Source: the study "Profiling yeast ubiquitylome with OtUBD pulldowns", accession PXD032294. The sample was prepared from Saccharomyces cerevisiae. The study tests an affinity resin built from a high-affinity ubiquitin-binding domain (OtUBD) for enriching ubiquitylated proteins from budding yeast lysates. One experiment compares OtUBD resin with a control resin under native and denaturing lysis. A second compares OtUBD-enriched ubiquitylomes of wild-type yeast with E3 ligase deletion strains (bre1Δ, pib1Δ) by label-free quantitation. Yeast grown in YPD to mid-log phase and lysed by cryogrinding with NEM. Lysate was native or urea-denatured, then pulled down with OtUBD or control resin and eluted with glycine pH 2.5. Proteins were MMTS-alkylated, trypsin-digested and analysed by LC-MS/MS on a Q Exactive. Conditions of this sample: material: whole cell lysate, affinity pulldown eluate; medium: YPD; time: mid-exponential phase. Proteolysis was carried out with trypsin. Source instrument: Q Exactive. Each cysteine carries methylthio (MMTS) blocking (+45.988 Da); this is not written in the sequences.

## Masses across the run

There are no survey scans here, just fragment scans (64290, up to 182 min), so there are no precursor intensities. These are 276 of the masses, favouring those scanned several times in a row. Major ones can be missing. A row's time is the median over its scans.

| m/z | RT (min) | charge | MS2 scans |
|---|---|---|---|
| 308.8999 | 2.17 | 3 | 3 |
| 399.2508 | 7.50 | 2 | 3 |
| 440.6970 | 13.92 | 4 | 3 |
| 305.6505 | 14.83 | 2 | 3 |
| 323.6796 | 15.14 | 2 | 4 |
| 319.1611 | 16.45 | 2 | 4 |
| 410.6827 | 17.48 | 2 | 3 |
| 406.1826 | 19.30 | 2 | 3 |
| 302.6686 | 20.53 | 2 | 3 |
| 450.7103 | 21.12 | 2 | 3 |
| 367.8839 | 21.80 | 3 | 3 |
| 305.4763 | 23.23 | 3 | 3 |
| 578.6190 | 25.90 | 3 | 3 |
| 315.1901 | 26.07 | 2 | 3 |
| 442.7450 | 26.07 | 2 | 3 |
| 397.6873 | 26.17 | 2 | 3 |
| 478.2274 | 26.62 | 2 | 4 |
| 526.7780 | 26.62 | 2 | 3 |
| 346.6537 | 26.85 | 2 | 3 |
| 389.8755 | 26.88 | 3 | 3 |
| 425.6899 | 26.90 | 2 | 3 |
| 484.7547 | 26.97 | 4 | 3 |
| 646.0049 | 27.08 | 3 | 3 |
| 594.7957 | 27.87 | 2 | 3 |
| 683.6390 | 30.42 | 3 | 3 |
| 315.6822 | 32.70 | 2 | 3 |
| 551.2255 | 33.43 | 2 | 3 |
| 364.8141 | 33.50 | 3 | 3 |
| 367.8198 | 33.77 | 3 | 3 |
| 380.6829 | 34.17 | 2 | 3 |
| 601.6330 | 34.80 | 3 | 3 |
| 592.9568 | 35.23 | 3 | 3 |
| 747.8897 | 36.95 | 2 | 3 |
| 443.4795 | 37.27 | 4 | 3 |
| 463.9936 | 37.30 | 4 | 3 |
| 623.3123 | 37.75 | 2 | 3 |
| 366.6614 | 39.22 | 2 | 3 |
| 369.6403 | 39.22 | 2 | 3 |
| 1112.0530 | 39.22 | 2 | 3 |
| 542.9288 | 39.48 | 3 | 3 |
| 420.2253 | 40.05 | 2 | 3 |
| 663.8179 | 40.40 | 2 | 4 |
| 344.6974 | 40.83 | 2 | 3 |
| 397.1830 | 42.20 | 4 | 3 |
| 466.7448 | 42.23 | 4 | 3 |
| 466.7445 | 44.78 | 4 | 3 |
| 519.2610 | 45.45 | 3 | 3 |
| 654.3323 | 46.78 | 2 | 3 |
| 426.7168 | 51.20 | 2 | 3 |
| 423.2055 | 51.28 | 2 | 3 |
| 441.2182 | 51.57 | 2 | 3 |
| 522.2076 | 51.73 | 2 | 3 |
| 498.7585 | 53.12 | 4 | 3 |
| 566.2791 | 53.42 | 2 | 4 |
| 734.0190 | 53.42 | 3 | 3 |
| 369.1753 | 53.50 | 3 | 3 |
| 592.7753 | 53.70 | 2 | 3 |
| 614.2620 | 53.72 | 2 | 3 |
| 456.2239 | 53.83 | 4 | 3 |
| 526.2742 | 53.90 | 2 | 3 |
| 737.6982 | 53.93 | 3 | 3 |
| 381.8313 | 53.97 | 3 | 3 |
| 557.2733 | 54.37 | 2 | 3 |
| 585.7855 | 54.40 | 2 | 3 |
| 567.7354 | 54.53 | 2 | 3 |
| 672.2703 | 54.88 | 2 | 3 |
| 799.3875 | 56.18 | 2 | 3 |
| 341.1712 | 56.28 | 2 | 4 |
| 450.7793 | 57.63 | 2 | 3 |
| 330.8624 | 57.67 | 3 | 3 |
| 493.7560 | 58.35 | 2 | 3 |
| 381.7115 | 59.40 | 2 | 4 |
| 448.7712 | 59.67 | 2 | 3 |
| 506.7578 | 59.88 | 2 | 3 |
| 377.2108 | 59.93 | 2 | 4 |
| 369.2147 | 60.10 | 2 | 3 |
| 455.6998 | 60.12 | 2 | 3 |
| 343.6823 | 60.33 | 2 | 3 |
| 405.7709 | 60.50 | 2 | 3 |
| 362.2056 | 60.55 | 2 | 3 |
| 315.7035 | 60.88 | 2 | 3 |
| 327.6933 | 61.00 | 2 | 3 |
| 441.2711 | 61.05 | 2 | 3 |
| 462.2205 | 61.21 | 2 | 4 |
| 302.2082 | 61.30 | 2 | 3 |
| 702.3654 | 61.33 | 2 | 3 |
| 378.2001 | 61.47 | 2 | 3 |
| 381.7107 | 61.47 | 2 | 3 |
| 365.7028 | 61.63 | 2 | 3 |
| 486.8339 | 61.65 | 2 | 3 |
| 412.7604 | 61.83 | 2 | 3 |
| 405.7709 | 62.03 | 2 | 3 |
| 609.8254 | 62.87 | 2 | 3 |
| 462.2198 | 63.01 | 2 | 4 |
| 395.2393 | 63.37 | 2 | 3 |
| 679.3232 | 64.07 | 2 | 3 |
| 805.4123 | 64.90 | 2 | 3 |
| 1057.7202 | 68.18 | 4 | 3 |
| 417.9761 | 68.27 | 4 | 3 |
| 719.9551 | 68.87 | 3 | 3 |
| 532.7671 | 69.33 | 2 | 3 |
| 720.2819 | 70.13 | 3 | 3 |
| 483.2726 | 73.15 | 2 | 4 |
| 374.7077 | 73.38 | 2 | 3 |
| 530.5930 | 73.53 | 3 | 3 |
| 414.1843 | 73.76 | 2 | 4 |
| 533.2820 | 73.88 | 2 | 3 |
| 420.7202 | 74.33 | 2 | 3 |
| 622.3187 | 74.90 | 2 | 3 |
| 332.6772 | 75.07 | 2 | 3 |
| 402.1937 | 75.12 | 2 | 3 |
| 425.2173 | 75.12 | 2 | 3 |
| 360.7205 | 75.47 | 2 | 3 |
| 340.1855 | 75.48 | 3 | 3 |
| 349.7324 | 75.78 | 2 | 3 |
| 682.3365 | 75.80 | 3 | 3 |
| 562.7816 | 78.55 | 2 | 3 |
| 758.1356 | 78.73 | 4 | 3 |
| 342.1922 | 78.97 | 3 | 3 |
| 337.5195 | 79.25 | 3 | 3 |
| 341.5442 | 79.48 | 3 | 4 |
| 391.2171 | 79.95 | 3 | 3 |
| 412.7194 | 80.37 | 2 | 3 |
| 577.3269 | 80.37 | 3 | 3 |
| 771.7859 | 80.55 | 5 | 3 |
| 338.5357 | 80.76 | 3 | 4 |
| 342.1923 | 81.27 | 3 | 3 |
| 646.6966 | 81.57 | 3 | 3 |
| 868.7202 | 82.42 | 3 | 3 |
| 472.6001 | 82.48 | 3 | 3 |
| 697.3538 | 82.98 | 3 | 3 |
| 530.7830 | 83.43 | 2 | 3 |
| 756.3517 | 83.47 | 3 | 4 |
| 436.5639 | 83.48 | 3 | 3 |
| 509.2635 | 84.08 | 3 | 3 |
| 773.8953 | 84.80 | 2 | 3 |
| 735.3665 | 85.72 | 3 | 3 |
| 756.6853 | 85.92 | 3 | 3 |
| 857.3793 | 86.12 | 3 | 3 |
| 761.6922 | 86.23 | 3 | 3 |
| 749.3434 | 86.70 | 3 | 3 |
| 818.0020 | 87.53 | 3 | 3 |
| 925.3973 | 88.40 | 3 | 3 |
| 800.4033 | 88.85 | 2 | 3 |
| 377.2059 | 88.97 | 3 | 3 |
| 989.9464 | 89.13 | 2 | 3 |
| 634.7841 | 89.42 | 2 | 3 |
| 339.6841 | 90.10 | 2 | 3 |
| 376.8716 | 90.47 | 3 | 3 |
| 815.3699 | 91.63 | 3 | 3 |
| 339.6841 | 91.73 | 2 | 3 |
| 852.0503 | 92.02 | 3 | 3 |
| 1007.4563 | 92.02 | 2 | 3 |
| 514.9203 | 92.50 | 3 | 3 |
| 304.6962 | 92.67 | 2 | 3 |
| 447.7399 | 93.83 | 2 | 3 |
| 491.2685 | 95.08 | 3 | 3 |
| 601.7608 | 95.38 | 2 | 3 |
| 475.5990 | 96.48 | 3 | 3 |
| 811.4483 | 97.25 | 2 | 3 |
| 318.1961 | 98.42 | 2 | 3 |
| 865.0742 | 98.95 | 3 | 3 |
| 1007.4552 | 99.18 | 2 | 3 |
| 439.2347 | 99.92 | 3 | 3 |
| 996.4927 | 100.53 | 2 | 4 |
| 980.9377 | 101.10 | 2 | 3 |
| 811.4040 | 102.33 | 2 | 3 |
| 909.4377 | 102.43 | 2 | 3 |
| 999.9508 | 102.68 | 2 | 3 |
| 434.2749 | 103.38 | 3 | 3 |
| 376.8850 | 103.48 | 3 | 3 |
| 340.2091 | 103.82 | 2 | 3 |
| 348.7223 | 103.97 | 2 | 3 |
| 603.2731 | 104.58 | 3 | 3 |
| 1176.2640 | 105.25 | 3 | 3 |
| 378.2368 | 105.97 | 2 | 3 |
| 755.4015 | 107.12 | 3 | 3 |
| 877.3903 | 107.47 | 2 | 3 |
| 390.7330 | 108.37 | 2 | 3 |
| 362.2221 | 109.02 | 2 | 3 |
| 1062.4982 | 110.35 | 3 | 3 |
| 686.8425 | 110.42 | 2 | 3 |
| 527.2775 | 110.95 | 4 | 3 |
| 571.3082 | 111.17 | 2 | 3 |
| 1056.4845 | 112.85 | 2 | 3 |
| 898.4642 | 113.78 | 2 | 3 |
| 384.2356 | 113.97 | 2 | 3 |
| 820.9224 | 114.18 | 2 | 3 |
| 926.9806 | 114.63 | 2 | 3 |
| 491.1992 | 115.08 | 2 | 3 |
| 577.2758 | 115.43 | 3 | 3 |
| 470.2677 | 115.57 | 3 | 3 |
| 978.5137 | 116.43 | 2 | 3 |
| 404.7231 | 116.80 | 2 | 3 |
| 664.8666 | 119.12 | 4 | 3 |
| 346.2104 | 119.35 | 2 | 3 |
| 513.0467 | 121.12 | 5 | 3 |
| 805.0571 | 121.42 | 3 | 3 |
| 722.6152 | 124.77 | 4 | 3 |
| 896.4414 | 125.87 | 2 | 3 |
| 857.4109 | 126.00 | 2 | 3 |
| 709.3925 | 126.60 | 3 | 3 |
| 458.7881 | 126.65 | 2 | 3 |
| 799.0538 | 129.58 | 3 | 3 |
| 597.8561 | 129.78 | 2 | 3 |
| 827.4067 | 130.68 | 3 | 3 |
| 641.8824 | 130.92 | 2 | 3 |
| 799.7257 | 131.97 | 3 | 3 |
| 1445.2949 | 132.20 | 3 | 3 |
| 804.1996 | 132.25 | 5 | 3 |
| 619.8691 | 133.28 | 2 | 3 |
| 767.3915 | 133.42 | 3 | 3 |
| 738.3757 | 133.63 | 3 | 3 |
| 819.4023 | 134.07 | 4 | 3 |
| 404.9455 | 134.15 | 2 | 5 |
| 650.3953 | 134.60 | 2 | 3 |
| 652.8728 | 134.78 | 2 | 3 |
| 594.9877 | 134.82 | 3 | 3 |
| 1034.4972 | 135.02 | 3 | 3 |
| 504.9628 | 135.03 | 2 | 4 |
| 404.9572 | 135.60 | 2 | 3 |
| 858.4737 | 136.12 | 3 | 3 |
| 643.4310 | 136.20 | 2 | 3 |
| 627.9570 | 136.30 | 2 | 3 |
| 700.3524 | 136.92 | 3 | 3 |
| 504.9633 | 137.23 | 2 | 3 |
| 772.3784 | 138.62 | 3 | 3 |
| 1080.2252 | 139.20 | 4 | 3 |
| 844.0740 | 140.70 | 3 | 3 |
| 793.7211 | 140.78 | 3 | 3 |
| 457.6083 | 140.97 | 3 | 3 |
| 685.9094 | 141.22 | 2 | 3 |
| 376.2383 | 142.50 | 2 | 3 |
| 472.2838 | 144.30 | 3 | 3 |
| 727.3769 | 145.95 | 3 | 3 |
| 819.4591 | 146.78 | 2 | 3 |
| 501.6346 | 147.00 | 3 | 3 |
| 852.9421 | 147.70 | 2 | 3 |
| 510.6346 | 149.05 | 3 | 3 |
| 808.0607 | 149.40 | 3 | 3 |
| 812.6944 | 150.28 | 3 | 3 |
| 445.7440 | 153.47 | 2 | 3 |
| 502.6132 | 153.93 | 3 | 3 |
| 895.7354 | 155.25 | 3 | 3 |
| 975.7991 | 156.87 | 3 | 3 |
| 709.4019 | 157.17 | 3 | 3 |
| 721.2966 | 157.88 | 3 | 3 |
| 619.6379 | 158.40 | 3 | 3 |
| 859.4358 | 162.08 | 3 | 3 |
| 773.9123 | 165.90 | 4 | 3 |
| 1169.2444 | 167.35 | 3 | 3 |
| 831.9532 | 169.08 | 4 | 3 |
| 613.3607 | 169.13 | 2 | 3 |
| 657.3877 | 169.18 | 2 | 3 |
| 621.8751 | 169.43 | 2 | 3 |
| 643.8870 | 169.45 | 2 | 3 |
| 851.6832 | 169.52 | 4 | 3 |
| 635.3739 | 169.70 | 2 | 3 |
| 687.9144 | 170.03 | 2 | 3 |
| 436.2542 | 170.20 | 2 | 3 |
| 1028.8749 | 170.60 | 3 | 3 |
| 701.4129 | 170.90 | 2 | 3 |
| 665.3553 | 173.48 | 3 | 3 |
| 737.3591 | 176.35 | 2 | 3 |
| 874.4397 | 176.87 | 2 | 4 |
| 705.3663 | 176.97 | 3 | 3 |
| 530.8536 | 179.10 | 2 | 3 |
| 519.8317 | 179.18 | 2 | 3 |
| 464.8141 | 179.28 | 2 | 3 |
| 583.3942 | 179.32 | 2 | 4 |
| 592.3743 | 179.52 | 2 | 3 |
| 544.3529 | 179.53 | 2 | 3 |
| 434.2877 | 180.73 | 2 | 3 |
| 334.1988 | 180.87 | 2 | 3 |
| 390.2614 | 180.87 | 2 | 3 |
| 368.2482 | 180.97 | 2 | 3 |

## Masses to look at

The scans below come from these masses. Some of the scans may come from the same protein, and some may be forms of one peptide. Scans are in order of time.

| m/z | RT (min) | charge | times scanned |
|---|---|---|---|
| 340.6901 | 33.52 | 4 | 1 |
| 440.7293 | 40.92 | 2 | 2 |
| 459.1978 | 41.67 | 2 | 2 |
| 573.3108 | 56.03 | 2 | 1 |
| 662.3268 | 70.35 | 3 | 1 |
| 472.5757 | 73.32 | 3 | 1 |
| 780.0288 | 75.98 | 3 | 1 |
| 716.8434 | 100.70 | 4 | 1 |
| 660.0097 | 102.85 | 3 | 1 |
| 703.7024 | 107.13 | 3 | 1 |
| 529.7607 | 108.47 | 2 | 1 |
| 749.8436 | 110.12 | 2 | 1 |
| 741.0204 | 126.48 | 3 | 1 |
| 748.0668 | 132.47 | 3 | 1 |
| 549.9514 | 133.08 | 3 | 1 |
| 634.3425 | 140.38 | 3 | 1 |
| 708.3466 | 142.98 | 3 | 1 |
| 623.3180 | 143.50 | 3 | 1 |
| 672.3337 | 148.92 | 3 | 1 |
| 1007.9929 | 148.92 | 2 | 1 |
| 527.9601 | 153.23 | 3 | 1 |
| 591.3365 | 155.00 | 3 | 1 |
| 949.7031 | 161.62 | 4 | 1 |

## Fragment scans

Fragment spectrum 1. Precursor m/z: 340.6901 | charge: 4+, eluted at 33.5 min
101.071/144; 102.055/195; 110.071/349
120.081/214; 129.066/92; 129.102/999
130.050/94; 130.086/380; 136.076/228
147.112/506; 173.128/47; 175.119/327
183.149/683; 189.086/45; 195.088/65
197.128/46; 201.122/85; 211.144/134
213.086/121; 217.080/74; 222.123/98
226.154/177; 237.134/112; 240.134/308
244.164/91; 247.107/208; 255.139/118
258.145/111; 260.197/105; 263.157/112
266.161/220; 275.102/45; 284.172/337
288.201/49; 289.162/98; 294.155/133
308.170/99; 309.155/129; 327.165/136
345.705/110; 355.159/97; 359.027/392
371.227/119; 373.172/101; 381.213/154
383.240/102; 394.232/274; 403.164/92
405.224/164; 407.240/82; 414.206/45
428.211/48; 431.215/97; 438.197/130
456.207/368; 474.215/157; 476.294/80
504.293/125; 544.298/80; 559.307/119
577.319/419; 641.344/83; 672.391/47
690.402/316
What it could be:
  EKSEVPLGHVHK | very strong, 99%
From: Y' element ATP-dependent helicase protein 1 copy 6 (YRF1-6, P53819) (or a close relative)
Explained peaks:
- 102.055: a1
- 110.071: immonium H
- 129.102: y1-H2O
- 130.086: y1-NH3
- 147.112: y1
- 240.134: b2-H2O
- 258.145: b2
- 263.157: y7+++
- 266.161: y2-H2O
- 284.172: y2
- 289.162: y5++
- 294.155: internal GHV
- 308.170: internal LGH
- 327.165: b3-H2O
- 345.705: y6++
- 383.240: y3
- 394.232: y7++
- 405.224: internal PLGH
- 407.240: internal LGHV
- 431.215: internal GHVH
- 456.207: b4-H2O
- 474.215: b4
- 504.293: internal PLGHV
- 577.319: y5
- 690.402: y6

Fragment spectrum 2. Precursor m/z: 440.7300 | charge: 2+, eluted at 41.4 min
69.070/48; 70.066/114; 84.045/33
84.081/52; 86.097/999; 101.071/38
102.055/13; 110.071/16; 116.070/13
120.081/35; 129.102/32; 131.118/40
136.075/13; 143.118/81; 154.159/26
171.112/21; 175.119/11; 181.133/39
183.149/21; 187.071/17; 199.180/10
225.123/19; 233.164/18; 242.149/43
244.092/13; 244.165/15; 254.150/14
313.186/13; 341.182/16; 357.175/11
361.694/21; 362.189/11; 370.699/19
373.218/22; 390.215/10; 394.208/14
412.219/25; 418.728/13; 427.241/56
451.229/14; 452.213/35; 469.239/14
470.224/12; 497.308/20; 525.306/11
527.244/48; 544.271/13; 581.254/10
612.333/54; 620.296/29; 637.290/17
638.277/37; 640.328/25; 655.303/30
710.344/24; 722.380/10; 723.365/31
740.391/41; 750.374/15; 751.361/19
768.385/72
What it could be:
  GLSSYPTR | strong, 85%
  another sequence or form | very weak, 15%
From: Y' element ATP-dependent helicase protein 1 copy 6 (YRF1-6, P53819) (or a close relative)
Explained peaks:
- 70.066: immonium P
- 86.097: immonium L/I
- 136.075: immonium Y
- 143.118: a2
- 171.112: b2
- 175.119: y1
- 373.218: y3
- 412.219: y7++
- 710.344: y6

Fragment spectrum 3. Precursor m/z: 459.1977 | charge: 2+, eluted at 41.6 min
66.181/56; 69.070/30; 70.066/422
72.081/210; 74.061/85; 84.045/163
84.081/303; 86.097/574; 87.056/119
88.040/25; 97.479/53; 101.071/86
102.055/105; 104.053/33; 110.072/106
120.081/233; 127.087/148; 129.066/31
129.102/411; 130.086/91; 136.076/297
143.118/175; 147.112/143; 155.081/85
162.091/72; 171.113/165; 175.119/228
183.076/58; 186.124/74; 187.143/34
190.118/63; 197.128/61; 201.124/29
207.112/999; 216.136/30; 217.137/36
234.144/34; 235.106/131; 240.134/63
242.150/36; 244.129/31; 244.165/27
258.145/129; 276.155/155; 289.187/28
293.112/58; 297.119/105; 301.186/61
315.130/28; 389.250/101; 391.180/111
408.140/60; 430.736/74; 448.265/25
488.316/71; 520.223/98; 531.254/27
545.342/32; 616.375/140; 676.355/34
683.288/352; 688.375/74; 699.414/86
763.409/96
What it could be:
  SFYEDEK | very strong, 99%
From: Y' element ATP-dependent helicase protein 1 copy 6 (YRF1-6, P53819) (or a close relative)
Explained peaks:
- 84.045: immonium E-H2O
- 84.081: immonium K-NH3
- 88.040: immonium D
- 102.055: immonium E
- 120.081: immonium F
- 129.102: y1-H2O
- 130.086: y1-NH3
- 136.076: immonium Y
- 147.112: y1
- 207.112: a2
- 235.106: b2
- 258.145: y2-H2O
- 276.155: y2
- 391.180: y3
- 408.140: internal YED
- 520.223: y4
- 683.288: y5

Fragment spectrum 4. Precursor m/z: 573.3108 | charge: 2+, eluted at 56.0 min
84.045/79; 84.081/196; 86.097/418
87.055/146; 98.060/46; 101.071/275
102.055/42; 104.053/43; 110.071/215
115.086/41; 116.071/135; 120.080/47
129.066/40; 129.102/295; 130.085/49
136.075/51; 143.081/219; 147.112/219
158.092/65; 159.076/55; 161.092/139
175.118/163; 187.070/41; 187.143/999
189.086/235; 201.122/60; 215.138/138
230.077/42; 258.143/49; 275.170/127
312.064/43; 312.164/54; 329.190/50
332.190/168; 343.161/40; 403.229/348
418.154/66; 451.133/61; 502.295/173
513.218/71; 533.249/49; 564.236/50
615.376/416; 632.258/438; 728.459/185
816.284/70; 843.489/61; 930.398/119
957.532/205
What it could be:
  STNDILVAGQK | very strong, 99%
From: Y' element ATP-dependent helicase protein 1 copy 6 (YRF1-6, P53819) (or a close relative)
Explained peaks:
- 84.045: immonium Q-NH3
- 84.081: immonium K-NH3
- 86.097: immonium L/I
- 87.055: immonium N
- 101.071: immonium Q
- 129.102: y1-H2O
- 130.085: y1-NH3
- 147.112: y1
- 161.092: a2
- 189.086: b2
- 258.143: y2-NH3
- 275.170: y2
- 332.190: y3
- 343.161: internal NDI
- 403.229: y4
- 418.154: b4
- 502.295: y5
- 615.376: y6
- 728.459: y7
- 843.489: y8
- 957.532: y9

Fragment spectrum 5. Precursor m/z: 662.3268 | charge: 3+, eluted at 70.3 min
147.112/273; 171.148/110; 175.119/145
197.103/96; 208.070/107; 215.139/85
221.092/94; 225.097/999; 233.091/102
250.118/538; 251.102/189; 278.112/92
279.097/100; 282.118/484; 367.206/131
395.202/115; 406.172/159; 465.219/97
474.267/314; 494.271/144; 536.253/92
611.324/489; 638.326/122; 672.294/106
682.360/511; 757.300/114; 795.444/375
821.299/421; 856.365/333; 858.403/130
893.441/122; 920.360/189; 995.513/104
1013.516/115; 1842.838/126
What it could be:
  SHGIVGSYGNSMLAHNNVK | very strong, 99%
From: pH-response regulator protein palF/RIM8 (RIM8, P53179)
Explained peaks:
- 147.112: y1
- 197.103: a2
- 221.092: internal YG
- 225.097: b2
- 233.091: internal SY-H2O
- 251.102: internal SY
- 282.118: b3
- 367.206: a4
- 395.202: b4
- 465.219: internal HNNV
- 474.267: y4
- 494.271: b5
- 611.324: y5
- 638.326: b7
- 682.360: y6
- 795.444: y7
- 858.403: b9
- 995.513: y9-H2O
- 1013.516: y9

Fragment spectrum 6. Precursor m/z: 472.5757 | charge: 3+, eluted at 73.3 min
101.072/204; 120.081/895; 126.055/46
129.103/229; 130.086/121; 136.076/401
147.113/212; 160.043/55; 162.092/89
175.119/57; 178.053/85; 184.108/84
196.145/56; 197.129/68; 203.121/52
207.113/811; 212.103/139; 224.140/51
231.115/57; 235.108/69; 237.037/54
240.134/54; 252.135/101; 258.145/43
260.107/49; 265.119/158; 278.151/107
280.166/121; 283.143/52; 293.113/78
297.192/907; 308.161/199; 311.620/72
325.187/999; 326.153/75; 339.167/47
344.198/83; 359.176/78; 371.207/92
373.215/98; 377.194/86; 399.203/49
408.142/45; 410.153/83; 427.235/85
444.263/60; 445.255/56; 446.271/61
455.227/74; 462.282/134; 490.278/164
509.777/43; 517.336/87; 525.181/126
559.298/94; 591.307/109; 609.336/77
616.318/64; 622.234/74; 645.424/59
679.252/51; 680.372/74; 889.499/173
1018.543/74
Relative to scan 3, the neutral mass is about 498.32 Da heavier. The peaks in common include that scan's b2 and y1. Shifted by that mass: scan 3's y3 to 889.499 (y8 here), y4 to 1018.543 (y9 here).
What it could be:
  SFYEDEKSGLIK | strong, 90%
From: Y' element ATP-dependent helicase protein 1 copy 6 (YRF1-6, P53819) (or a close relative)
Explained peaks:
- 120.081: immonium F
- 129.103: y1-H2O
- 130.086: y1-NH3
- 136.076: immonium Y
- 147.113: y1
- 207.113: a2
- 235.108: b2
- 240.134: internal SGL-H2O
- 258.145: internal SGL
- 408.142: internal YED
- 445.255: y8++
- 509.777: y9++
- 517.336: y5
- 591.307: y10++
- 645.424: y6
- 889.499: y8
- 1018.543: y9

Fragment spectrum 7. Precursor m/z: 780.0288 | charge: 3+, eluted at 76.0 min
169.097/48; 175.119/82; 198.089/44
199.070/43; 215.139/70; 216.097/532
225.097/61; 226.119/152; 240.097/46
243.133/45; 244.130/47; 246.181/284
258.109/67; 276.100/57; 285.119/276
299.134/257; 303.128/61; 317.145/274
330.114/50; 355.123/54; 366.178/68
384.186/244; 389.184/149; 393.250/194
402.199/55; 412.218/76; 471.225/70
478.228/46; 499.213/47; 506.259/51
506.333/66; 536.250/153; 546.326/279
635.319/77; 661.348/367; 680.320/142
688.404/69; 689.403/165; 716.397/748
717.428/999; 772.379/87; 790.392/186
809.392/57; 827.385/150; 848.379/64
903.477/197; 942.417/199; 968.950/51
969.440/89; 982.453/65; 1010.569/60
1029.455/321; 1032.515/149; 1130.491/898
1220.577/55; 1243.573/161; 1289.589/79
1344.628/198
What it could be:
  SAGSVIEQDGSSGMEIEN(+0.98)GKDVK | very strong, 98%
From: Manganese transporter SMF1 (SMF1, P38925)
Explained peaks:
- 198.089: b3-H2O
- 216.097: b3
- 226.119: internal GSV-H2O
- 244.130: internal GSV
- 246.181: y2
- 276.100: internal SGM
- 285.119: b4-H2O
- 303.128: b4
- 384.186: b5-H2O
- 402.199: b5
- 546.326: y5
- 661.348: y6
- 772.379: b8
- 790.392: y7
- 903.477: y8
- 968.950: y18++
- 1032.515: y9
- 1220.577: y11
- 1289.589: y12-H2O

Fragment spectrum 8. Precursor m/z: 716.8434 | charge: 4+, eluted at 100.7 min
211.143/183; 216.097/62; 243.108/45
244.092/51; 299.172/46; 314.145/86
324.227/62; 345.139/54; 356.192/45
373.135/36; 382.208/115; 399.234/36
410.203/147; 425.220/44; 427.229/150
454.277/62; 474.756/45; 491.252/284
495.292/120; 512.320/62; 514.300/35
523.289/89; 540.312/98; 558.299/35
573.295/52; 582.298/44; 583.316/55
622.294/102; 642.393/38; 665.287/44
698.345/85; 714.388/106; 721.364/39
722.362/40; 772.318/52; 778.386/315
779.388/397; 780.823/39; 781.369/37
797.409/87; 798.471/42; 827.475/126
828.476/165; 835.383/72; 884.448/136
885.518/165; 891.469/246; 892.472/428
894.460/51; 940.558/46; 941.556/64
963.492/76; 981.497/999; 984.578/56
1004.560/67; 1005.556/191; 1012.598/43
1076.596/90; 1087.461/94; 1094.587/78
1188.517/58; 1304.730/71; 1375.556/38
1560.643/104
What it could be:
  GGAGDEEDRSITNEEPIIPSVDEHGLK | strong, 90%
From: Y' element ATP-dependent helicase protein 1 copy 6 (YRF1-6, P53819) (or a close relative)
Explained peaks:
- 243.108: b4
- 244.092: internal AGD
- 324.227: internal PII
- 345.139: internal TNE
- 373.135: internal NEE
- 454.277: y4
- 491.252: y9++
- 583.316: y5
- 665.287: internal PSVDEH
- 698.345: y6
- 772.318: b15-NH3++
- 780.823: b15++
- 797.409: y7
- 884.448: y8
- 963.492: y9-H2O
- 981.497: y9
- 1087.461: b11
- 1094.587: y10
- 1188.517: b12
- 1304.730: y12
- 1560.643: b15

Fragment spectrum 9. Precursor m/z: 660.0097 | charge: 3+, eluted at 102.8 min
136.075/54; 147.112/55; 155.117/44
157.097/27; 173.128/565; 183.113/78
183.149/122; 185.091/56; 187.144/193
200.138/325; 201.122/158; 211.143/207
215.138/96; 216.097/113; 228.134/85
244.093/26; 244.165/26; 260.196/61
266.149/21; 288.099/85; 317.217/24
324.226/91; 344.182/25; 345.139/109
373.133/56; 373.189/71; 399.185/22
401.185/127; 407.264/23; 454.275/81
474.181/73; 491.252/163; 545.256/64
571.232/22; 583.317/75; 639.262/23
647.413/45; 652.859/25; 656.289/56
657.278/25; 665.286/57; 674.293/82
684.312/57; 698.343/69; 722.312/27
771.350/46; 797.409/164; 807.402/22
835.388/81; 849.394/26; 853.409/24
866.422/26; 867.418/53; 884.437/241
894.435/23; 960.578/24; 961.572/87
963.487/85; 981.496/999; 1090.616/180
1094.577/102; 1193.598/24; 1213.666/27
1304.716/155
Against scan 8, the neutral mass is about 886.34 Da lighter. Shared peaks include scan 8's y4, y5, y6, y7, y9, y9++ and y12. Shifted by that mass: scan 8's b11 to 201.122 (b2 here), b15 to 674.293 (b6 here).
What it could be:
  SITNEEPIIPSVDEHGLK | very strong, 99%
From: Y' element ATP-dependent helicase protein 1 copy 6 (YRF1-6, P53819) (or a close relative)
Explained peaks:
- 147.112: y1
- 157.097: internal PS-CO
- 173.128: a2
- 183.113: b2-H2O
- 183.149: internal PI-CO
- 185.091: internal PS
- 187.144: internal IT-CO
- 201.122: b2
- 211.143: internal PI
- 215.138: internal IT
- 216.097: internal TN
- 244.093: internal NE
- 260.196: y2
- 317.217: y3
- 324.226: internal PII
- 345.139: internal TNE
- 373.133: internal NEE
- 399.185: b4-NH3
- 454.275: y4
- 474.181: internal TNEE
- 491.252: y9++
- 545.256: b5
- 583.317: y5
- 652.859: y12++
- 656.289: b6-H2O
- 665.286: internal PSVDEH
- 674.293: b6
- 698.343: y6
- 771.350: b7
- 797.409: y7
- 866.422: b8-H2O
- 884.437: b8
- 963.487: y9-H2O
- 981.496: y9
- 1094.577: b10
- 1304.716: y12

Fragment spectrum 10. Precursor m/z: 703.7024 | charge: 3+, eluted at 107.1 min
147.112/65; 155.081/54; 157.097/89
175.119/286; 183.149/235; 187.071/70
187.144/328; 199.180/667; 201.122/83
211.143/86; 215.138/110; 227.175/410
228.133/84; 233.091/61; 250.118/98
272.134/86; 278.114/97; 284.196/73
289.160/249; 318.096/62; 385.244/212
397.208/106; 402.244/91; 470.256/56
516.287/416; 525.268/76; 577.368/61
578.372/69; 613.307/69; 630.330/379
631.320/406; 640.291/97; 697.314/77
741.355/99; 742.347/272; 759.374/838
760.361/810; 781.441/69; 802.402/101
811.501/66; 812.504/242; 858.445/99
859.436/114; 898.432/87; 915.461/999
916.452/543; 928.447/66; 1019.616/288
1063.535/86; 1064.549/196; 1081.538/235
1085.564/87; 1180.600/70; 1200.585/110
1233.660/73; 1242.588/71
What it could be:
  IIGTPIGEQN(+0.98)GLGVENNINR | weak, 40%
  another sequence or form | weak, 60%
From: pH-response regulator protein palF/RIM8 (RIM8, P53179), if the peptide is right
Explained peaks:
- 157.097: internal GV
- 175.119: y1
- 183.149: internal PI-CO
- 187.071: internal GE
- 199.180: a2
- 211.143: internal PI
- 227.175: b2
- 228.133: internal NI
- 272.134: y2-NH3
- 284.196: b3
- 289.160: y2
- 385.244: b4
- 397.208: internal PIGE
- 402.244: y3
- 516.287: y4
- 525.268: internal PIGEQ
- 577.368: b6-H2O
- 613.307: y5-NH3
- 630.330: y5
- 640.291: internal PIGEQN(+0.98)
- 741.355: y6-H2O
- 742.347: y6-NH3
- 759.374: y6
- 781.441: b8
- 858.445: y7
- 898.432: y8-NH3
- 915.461: y8
- 1063.535: b11-H2O
- 1081.538: b11
- 1085.564: y10
- 1200.585: y11

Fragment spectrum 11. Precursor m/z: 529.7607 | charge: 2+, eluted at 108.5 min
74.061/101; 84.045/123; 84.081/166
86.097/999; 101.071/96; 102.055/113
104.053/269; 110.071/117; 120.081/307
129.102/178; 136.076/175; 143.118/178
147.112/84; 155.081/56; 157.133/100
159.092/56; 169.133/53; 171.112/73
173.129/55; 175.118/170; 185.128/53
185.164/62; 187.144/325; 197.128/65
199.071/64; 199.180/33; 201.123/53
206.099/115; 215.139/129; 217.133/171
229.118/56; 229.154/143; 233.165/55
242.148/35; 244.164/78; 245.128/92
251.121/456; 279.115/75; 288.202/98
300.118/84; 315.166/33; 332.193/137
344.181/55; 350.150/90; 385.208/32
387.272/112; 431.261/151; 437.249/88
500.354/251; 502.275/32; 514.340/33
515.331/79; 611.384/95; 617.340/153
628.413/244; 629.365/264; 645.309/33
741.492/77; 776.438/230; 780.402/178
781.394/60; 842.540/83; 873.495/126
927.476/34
What it could be:
  MFYWVNAK | very strong, 99%
From: Protein farnesyltransferase/geranylgeranyltransferase type-1 subunit alpha (RAM2, P29703)
Explained peaks:
- 84.081: immonium K-NH3
- 104.053: immonium M
- 120.081: immonium F
- 129.102: y1-H2O
- 136.076: immonium Y
- 147.112: y1
- 159.092: immonium W
- 201.123: y2-NH3
- 251.121: a2
- 279.115: b2
- 315.166: y3-NH3
- 332.193: y3
- 431.261: y4
- 617.340: y5
- 780.402: y6
- 927.476: y7

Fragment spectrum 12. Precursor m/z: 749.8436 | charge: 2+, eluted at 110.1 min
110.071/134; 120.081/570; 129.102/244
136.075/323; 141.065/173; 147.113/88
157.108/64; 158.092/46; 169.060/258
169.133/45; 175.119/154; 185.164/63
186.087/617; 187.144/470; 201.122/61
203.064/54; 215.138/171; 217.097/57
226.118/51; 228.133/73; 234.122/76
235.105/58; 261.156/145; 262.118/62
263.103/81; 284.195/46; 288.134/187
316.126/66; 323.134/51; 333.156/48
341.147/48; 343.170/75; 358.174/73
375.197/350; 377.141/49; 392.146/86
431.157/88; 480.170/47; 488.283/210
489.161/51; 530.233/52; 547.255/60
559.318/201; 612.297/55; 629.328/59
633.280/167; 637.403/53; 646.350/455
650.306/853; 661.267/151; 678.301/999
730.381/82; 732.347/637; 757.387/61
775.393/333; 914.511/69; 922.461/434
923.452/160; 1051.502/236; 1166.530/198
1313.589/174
What it could be:
  ANFDEFESALNNK | very strong, 99%
From: Y' element ATP-dependent helicase protein 1 copy 6 (YRF1-6, P53819) (or a close relative)
Explained peaks:
- 120.081: immonium F
- 129.102: y1-H2O
- 147.113: y1
- 158.092: a2
- 169.060: b2-NH3
- 186.087: b2
- 228.133: internal LN
- 234.122: internal NF-CO
- 235.105: internal FD-CO
- 261.156: y2
- 262.118: internal NF
- 263.103: internal FD
- 316.126: b3-NH3
- 333.156: b3
- 358.174: y3-NH3
- 375.197: y3
- 392.146: internal FDE
- 431.157: b4-NH3
- 488.283: y4
- 559.318: y5
- 629.328: y6-NH3
- 646.350: y6
- 757.387: y7-H2O
- 775.393: y7
- 922.461: y8
- 1051.502: y9
- 1166.530: y10
- 1313.589: y11

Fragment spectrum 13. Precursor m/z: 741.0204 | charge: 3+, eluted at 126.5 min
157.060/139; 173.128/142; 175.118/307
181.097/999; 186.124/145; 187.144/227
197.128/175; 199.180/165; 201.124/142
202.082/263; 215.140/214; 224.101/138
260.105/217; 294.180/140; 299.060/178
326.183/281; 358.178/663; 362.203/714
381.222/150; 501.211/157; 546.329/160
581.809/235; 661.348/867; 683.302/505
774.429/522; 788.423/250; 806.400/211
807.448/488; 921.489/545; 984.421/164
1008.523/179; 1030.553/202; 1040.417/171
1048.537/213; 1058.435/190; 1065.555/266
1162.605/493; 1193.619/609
What it could be:
  SEHSELSSGSGPGSFLDALSQK at M+1 | strong, 90%
From: Protein BNI1 (BNI1, P41832)
Explained peaks:
- 173.128: internal LS-CO
- 201.124: internal LS
- 202.082: internal GSG
- 362.203: y3
- 501.211: b10++
- 546.329: y5
- 581.809: y11++
- 661.348: y6
- 683.302: b6
- 774.429: y7
- 921.489: y8
- 1008.523: y9
- 1040.417: b11-H2O
- 1048.537: y10-NH3
- 1058.435: b11
- 1065.555: y10
- 1162.605: y11

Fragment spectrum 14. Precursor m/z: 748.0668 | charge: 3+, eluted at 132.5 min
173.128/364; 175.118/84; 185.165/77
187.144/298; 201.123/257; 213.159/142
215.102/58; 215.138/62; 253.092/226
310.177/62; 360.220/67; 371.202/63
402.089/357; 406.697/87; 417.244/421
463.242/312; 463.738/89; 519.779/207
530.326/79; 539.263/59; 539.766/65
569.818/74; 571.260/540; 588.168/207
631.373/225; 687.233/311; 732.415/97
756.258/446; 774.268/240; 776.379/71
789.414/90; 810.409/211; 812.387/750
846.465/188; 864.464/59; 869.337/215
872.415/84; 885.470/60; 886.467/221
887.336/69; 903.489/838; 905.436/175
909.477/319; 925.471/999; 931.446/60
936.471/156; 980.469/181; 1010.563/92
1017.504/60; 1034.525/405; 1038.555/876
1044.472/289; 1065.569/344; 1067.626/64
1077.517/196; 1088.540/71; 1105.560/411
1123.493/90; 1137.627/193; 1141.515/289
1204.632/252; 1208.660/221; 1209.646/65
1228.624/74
What it could be:
  DVRPSQELIVAMGNTTLGNVK | very strong, 99%
From: Transcriptional regulator MIT1 (MIT1, P40002)
Explained peaks:
- 185.165: internal IV-CO
- 187.144: internal TL-CO
- 213.159: internal IV
- 215.102: b2
- 215.138: internal TL
- 360.220: y3
- 371.202: b3
- 406.697: b7++
- 417.244: y4
- 463.242: b8++
- 519.779: b9++
- 530.326: y5
- 631.373: y6
- 732.415: y7
- 812.387: b7
- 846.465: y8
- 885.470: y9-H2O
- 886.467: y9-NH3
- 903.489: y9
- 925.471: b8
- 1010.563: a9
- 1017.504: y10-NH3
- 1034.525: y10
- 1038.555: b9
- 1088.540: y11-NH3
- 1105.560: y11
- 1137.627: b10
- 1204.632: y12
- 1208.660: b11

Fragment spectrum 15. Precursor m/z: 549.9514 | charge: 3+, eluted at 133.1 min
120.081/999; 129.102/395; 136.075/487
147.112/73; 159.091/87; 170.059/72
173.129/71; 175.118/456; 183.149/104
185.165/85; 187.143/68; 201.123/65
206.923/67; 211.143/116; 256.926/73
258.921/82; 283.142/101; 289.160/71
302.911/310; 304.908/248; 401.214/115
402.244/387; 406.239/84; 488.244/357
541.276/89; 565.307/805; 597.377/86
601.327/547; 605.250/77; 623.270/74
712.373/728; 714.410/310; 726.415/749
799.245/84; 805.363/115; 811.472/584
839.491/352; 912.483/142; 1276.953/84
What it could be:
  KDYDTLSLFYLNR | very strong, 99%
From: Y' element ATP-dependent helicase protein 1 copy 6 (YRF1-6, P53819) (or a close relative)
Explained peaks:
- 120.081: immonium F
- 136.075: immonium Y
- 173.129: internal LS-CO
- 175.118: y1
- 201.123: internal LS
- 289.160: y2
- 402.244: y3
- 565.307: y4
- 605.250: b5-H2O
- 623.270: b5
- 712.373: y5
- 805.363: b7-H2O
- 912.483: y7

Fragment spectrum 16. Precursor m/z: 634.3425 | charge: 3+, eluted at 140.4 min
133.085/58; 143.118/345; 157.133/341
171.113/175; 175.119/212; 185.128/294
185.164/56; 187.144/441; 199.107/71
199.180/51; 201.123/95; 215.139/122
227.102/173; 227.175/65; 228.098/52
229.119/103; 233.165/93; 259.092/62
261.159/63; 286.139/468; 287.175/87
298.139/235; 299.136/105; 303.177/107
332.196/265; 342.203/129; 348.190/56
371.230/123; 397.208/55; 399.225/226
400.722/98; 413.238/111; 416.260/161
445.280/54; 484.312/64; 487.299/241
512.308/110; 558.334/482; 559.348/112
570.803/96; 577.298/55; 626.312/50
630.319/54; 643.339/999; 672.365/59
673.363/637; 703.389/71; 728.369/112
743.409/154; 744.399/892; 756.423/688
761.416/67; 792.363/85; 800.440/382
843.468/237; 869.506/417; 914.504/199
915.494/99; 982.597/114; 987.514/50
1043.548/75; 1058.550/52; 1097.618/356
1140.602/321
What it could be:
  AIFLSGTAPEAVADAALQR | very strong, 99%
From: Y' element ATP-dependent helicase protein 1 copy 6 (YRF1-6, P53819) (or a close relative)
Explained peaks:
- 143.118: internal AV-CO
- 157.133: a2
- 171.113: internal AV
- 175.119: y1
- 185.128: b2
- 199.107: internal PE-CO
- 201.123: internal LS
- 227.102: internal PE
- 233.165: internal IF-CO
- 261.159: internal IF
- 286.139: internal VAD
- 298.139: internal APE
- 303.177: y2
- 332.196: b3
- 348.190: internal FLS
- 397.208: internal PEAV
- 416.260: y3
- 445.280: b4
- 487.299: y4
- 558.334: y5
- 570.803: y11++
- 672.365: b7-H2O
- 673.363: y6
- 743.409: b8-H2O
- 744.399: y7
- 761.416: b8
- 843.468: y8
- 914.504: y9
- 915.494: y18++
- 987.514: b10
- 1043.548: y10
- 1058.550: b11
- 1140.602: y11

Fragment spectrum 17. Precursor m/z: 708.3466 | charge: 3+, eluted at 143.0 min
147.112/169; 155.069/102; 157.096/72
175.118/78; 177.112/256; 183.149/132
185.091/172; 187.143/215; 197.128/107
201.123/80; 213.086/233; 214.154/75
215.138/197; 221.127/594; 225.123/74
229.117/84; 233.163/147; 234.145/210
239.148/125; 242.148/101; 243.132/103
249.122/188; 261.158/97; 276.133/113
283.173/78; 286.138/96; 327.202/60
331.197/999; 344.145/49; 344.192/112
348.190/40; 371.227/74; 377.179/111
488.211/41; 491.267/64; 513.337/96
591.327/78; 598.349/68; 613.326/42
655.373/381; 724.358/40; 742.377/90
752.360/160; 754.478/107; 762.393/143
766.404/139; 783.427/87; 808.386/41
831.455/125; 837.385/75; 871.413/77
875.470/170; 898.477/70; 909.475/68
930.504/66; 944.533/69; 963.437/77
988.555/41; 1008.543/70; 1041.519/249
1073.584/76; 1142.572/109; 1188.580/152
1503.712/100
What it could be:
  FLTFVEDEPDFQGGPIPSK | very strong, 99%
From: Y' element ATP-dependent helicase protein 1 copy 6 (YRF1-6, P53819) (or a close relative)
Explained peaks:
- 147.112: y1
- 157.096: y3-H2O++
- 233.163: a2
- 234.145: y2
- 261.158: b2
- 331.197: y3
- 344.145: internal VED
- 344.192: b3-H2O
- 348.190: internal TFV
- 488.211: internal PDFQ
- 491.267: b4-H2O
- 598.349: y6
- 655.373: y7
- 766.404: y8-NH3
- 783.427: y8
- 930.504: y9
- 963.437: b8-H2O
- 1142.572: y11

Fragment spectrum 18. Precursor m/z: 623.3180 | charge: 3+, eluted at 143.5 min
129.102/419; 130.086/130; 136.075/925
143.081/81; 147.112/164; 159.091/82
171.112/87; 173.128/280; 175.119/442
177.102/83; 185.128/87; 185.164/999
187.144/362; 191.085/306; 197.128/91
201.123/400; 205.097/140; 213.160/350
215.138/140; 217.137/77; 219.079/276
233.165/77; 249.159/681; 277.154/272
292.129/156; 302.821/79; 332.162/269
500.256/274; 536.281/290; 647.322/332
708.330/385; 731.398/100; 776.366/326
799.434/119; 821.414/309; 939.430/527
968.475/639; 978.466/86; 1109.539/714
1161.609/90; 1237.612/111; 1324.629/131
What it could be:
  VLSMLSQGLYEFSTHR | very strong, 99%
From: Protein BNI1 (BNI1, P41832)
Explained peaks:
- 136.075: immonium Y
- 171.112: internal GL
- 173.128: internal LS-CO
- 175.119: y1
- 185.164: a2
- 191.085: internal SM-CO
- 201.123: internal LS
- 213.160: b2
- 219.079: internal SM
- 249.159: internal LY-CO
- 277.154: internal LY
- 332.162: internal LSM
- 500.256: y4
- 647.322: y5
- 776.366: y6
- 939.430: y7
- 1109.539: y9
- 1237.612: y10
- 1324.629: y11

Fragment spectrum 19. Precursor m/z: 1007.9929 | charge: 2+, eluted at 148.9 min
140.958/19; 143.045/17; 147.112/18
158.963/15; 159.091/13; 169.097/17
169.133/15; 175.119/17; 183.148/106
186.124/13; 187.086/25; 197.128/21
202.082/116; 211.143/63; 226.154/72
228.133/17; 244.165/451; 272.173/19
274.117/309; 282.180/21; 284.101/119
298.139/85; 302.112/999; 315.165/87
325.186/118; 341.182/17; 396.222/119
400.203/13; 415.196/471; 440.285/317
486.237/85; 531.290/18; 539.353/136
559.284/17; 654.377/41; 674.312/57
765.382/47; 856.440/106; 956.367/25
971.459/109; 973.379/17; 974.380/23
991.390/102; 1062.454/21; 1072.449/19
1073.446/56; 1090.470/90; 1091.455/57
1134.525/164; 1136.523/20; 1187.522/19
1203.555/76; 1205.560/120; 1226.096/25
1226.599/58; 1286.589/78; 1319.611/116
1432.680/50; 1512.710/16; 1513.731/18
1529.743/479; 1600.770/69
What it could be:
  DWLAPLNAYDSDDVPVPK | very strong, 99%
From: pH-response regulator protein palF/RIM8 (RIM8, P53179)
Explained peaks:
- 147.112: y1
- 159.091: immonium W
- 169.097: internal AP
- 169.133: internal VP-CO
- 183.148: internal PL-CO
- 197.128: internal VP
- 211.143: internal PL
- 226.154: y2-H2O
- 228.133: internal LN
- 244.165: y2
- 274.117: a2
- 282.180: internal LAP
- 284.101: b2-H2O
- 302.112: b2
- 325.186: internal PLN
- 396.222: internal APLN
- 415.196: b3
- 440.285: y4
- 486.237: b4
- 539.353: y5
- 559.284: internal PLNAY
- 654.377: y6
- 674.312: internal PLNAYD
- 765.382: y14++
- 856.440: y8
- 971.459: y9
- 1134.525: y10
- 1205.560: y11
- 1319.611: y12
- 1432.680: y13
- 1512.710: y14-NH3
- 1529.743: y14
- 1600.770: y15

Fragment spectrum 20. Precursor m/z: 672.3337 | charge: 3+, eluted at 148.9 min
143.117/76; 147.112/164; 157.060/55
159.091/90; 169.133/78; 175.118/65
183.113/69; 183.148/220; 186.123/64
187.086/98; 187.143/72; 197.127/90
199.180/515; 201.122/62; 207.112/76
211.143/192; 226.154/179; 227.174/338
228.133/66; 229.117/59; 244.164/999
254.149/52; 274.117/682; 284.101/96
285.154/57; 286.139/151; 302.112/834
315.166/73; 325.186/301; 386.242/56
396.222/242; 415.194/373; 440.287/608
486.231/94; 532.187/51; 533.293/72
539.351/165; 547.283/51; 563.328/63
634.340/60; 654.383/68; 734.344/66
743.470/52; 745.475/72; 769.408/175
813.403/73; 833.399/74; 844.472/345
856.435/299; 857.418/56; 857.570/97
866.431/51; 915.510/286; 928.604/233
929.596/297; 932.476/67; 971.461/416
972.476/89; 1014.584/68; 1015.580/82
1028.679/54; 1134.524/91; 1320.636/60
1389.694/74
The same neutral mass as scan 19, at another charge and at about the same time. The peaks in common include that scan's y1, y2, y4, y5, y6, y8, y9 and y10.
What it could be:
  DWLAPLNAYDSDDVPVPK | strong, 90%
From: pH-response regulator protein palF/RIM8 (RIM8, P53179)
Explained peaks:
- 147.112: y1
- 159.091: immonium W
- 169.133: internal VP-CO
- 183.148: internal PL-CO
- 197.127: internal VP
- 211.143: internal PL
- 226.154: y2-H2O
- 228.133: internal LN
- 244.164: y2
- 274.117: a2
- 284.101: b2-H2O
- 302.112: b2
- 325.186: internal PLN
- 396.222: internal APLN
- 415.194: b3
- 440.287: y4
- 486.231: b4
- 539.351: y5
- 654.383: y6
- 769.408: y7
- 856.435: y8
- 971.461: y9
- 1134.524: y10

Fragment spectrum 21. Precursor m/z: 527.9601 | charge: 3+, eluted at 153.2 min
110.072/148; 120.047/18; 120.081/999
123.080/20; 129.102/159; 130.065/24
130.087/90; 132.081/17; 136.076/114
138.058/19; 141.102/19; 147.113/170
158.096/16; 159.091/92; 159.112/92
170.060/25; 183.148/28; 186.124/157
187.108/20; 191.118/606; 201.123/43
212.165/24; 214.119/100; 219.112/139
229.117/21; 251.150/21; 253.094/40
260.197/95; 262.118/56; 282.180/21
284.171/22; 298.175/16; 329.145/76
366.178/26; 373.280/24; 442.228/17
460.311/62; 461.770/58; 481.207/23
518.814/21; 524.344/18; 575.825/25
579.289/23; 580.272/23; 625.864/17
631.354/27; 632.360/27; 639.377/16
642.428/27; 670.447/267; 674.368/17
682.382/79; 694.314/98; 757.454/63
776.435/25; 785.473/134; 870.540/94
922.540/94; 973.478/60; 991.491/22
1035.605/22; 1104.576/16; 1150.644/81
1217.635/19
What it could be:
  AFNVDLHDPLSLLK | very strong, 99%
From: Protein BNI1 (BNI1, P41832)
Explained peaks:
- 110.072: immonium H
- 120.081: immonium F
- 129.102: y1-H2O
- 130.087: y1-NH3
- 147.113: y1
- 186.124: internal NV-CO
- 191.118: a2
- 201.123: internal LS
- 214.119: internal NV
- 219.112: b2
- 229.117: internal DL
- 251.150: internal LH
- 253.094: internal HD
- 260.197: y2
- 262.118: internal FN
- 298.175: internal PLS
- 329.145: internal NVD
- 366.178: internal DLH
- 373.280: y3
- 442.228: internal NVDL
- 460.311: y4
- 461.770: y8++
- 481.207: internal DLHD
- 524.344: internal PLSLL
- 575.825: y10++
- 670.447: y6
- 682.382: y12++
- 785.473: y7
- 922.540: y8
- 1150.644: y10

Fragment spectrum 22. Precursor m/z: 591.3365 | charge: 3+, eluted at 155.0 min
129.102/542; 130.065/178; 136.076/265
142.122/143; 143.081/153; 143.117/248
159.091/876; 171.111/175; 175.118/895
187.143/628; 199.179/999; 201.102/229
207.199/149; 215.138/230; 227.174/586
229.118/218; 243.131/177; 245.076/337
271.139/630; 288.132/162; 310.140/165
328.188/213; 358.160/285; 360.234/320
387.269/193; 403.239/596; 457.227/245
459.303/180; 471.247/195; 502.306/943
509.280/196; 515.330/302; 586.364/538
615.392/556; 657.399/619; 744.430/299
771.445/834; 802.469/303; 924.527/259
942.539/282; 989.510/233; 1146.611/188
What it could be: unassigned
Seems to contain ions of: AAQLLTWSMNAAQLVR/3 at m/z 591.65, with b2 143.081, y1 175.118, b3 271.139, y3 387.269, y4 515.330, y5 586.364, y7 771.445

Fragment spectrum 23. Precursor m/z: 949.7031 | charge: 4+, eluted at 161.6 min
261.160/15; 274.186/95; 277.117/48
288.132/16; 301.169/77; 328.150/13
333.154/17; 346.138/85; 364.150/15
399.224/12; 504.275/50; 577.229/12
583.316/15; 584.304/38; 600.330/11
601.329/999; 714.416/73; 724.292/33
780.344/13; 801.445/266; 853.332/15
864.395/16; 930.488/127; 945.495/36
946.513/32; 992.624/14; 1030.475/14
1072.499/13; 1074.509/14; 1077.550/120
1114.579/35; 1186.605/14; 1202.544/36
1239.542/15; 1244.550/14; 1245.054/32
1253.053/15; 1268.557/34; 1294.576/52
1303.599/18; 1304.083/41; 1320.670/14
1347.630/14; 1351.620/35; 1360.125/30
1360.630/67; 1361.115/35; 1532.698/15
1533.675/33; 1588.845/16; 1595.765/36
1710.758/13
What it could be:
  ANFDEFESALNNKNDLVHCPSITLFESIPTEVR | strong, 90%
From: Y' element ATP-dependent helicase protein 1 copy 6 (YRF1-6, P53819) (or a close relative)
Explained peaks:
- 261.160: internal LF
- 274.186: y2
- 277.117: internal EF
- 301.169: y5++
- 328.150: internal PTE
- 333.154: b3
- 346.138: internal FES-H2O
- 364.150: internal FES
- 399.224: internal PSIT
- 504.275: y4
- 577.229: b5
- 583.316: y5-H2O
- 584.304: y5-NH3
- 601.329: y5
- 714.416: y6
- 724.292: b6
- 801.445: y7
- 853.332: b7
- 930.488: y8
- 1077.550: y9
- 1244.550: b22-NH3++
- 1245.054: b22-NH3++ iso1
- 1253.053: b22++
- 1294.576: b23-H2O++
- 1351.620: b24-NH3++
- 1360.125: b24++
- 1360.630: b24++ iso1
- 1532.698: b27-H2O++
- 1588.845: y14

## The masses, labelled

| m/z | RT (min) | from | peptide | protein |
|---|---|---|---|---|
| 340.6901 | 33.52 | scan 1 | EKSEVPLGHVHK | YRF1-6 (or a close relative) |
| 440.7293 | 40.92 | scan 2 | GLSSYPTR | YRF1-6 (or a close relative) |
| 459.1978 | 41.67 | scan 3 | SFYEDEK | YRF1-6 (or a close relative) |
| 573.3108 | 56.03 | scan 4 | STNDILVAGQK | YRF1-6 (or a close relative) |
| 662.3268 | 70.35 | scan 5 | SHGIVGSYGNSMLAHNNVK | RIM8 |
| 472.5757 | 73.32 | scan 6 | SFYEDEKSGLIK | YRF1-6 (or a close relative) |
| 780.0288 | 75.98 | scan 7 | SAGSVIEQDGSSGMEIEN(+0.98)GKDVK | SMF1 |
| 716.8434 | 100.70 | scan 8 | GGAGDEEDRSITNEEPIIPSVDEHGLK | YRF1-6 (or a close relative) |
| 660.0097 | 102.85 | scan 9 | SITNEEPIIPSVDEHGLK | YRF1-6 (or a close relative) |
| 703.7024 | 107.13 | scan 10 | IIGTPIGEQN(+0.98)GLGVENNINR (only a guess) | RIM8, if the peptide is right |
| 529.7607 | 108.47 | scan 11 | MFYWVNAK | RAM2 |
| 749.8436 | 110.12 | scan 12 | ANFDEFESALNNK | YRF1-6 (or a close relative) |
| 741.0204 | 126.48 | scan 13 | SEHSELSSGSGPGSFLDALSQK at M+1 | BNI1 |
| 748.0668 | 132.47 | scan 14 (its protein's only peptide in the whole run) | DVRPSQELIVAMGNTTLGNVK | MIT1 (rests on one peptide) |
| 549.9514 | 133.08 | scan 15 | KDYDTLSLFYLNR | YRF1-6 (or a close relative) |
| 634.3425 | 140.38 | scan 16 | AIFLSGTAPEAVADAALQR | YRF1-6 (or a close relative) |
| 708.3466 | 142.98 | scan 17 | FLTFVEDEPDFQGGPIPSK | YRF1-6 (or a close relative) |
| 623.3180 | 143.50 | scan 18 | VLSMLSQGLYEFSTHR | BNI1 |
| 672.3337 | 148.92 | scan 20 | DWLAPLNAYDSDDVPVPK | RIM8 |
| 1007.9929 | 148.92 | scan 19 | DWLAPLNAYDSDDVPVPK | RIM8 |
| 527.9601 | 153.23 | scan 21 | AFNVDLHDPLSLLK | BNI1 |
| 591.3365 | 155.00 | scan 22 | unknown | - |
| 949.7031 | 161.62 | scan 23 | ANFDEFESALNNKNDLVHCPSITLFESIPTEVR | YRF1-6 (or a close relative) |

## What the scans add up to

- Scans 1, 2, 3, 4, 6, 8, 9, 12, 15, 16, 17 and 23: 12 peptides of Y' element ATP-dependent helicase protein 1 copy 6 (YRF1-6, P53819). These scans cover residues 76-120, 151-169, 194-206, 346-372, 832-842, 1013-1031, 1056-1063 and 1070-1081 of its 1859 residues. Each could also come from a close relative.
- Scans 5, 19 and 20: 2 peptides of pH-response regulator protein palF/RIM8 (RIM8, P53179). These scans cover residues 19-37 and 490-507 of its 542 residues. Scan 10 may belong here too.
- Scans 13, 18 and 21: 3 peptides of Protein BNI1 (BNI1, P41832). These scans cover residues 416-431, 622-635 and 1076-1097 of its 1953 residues.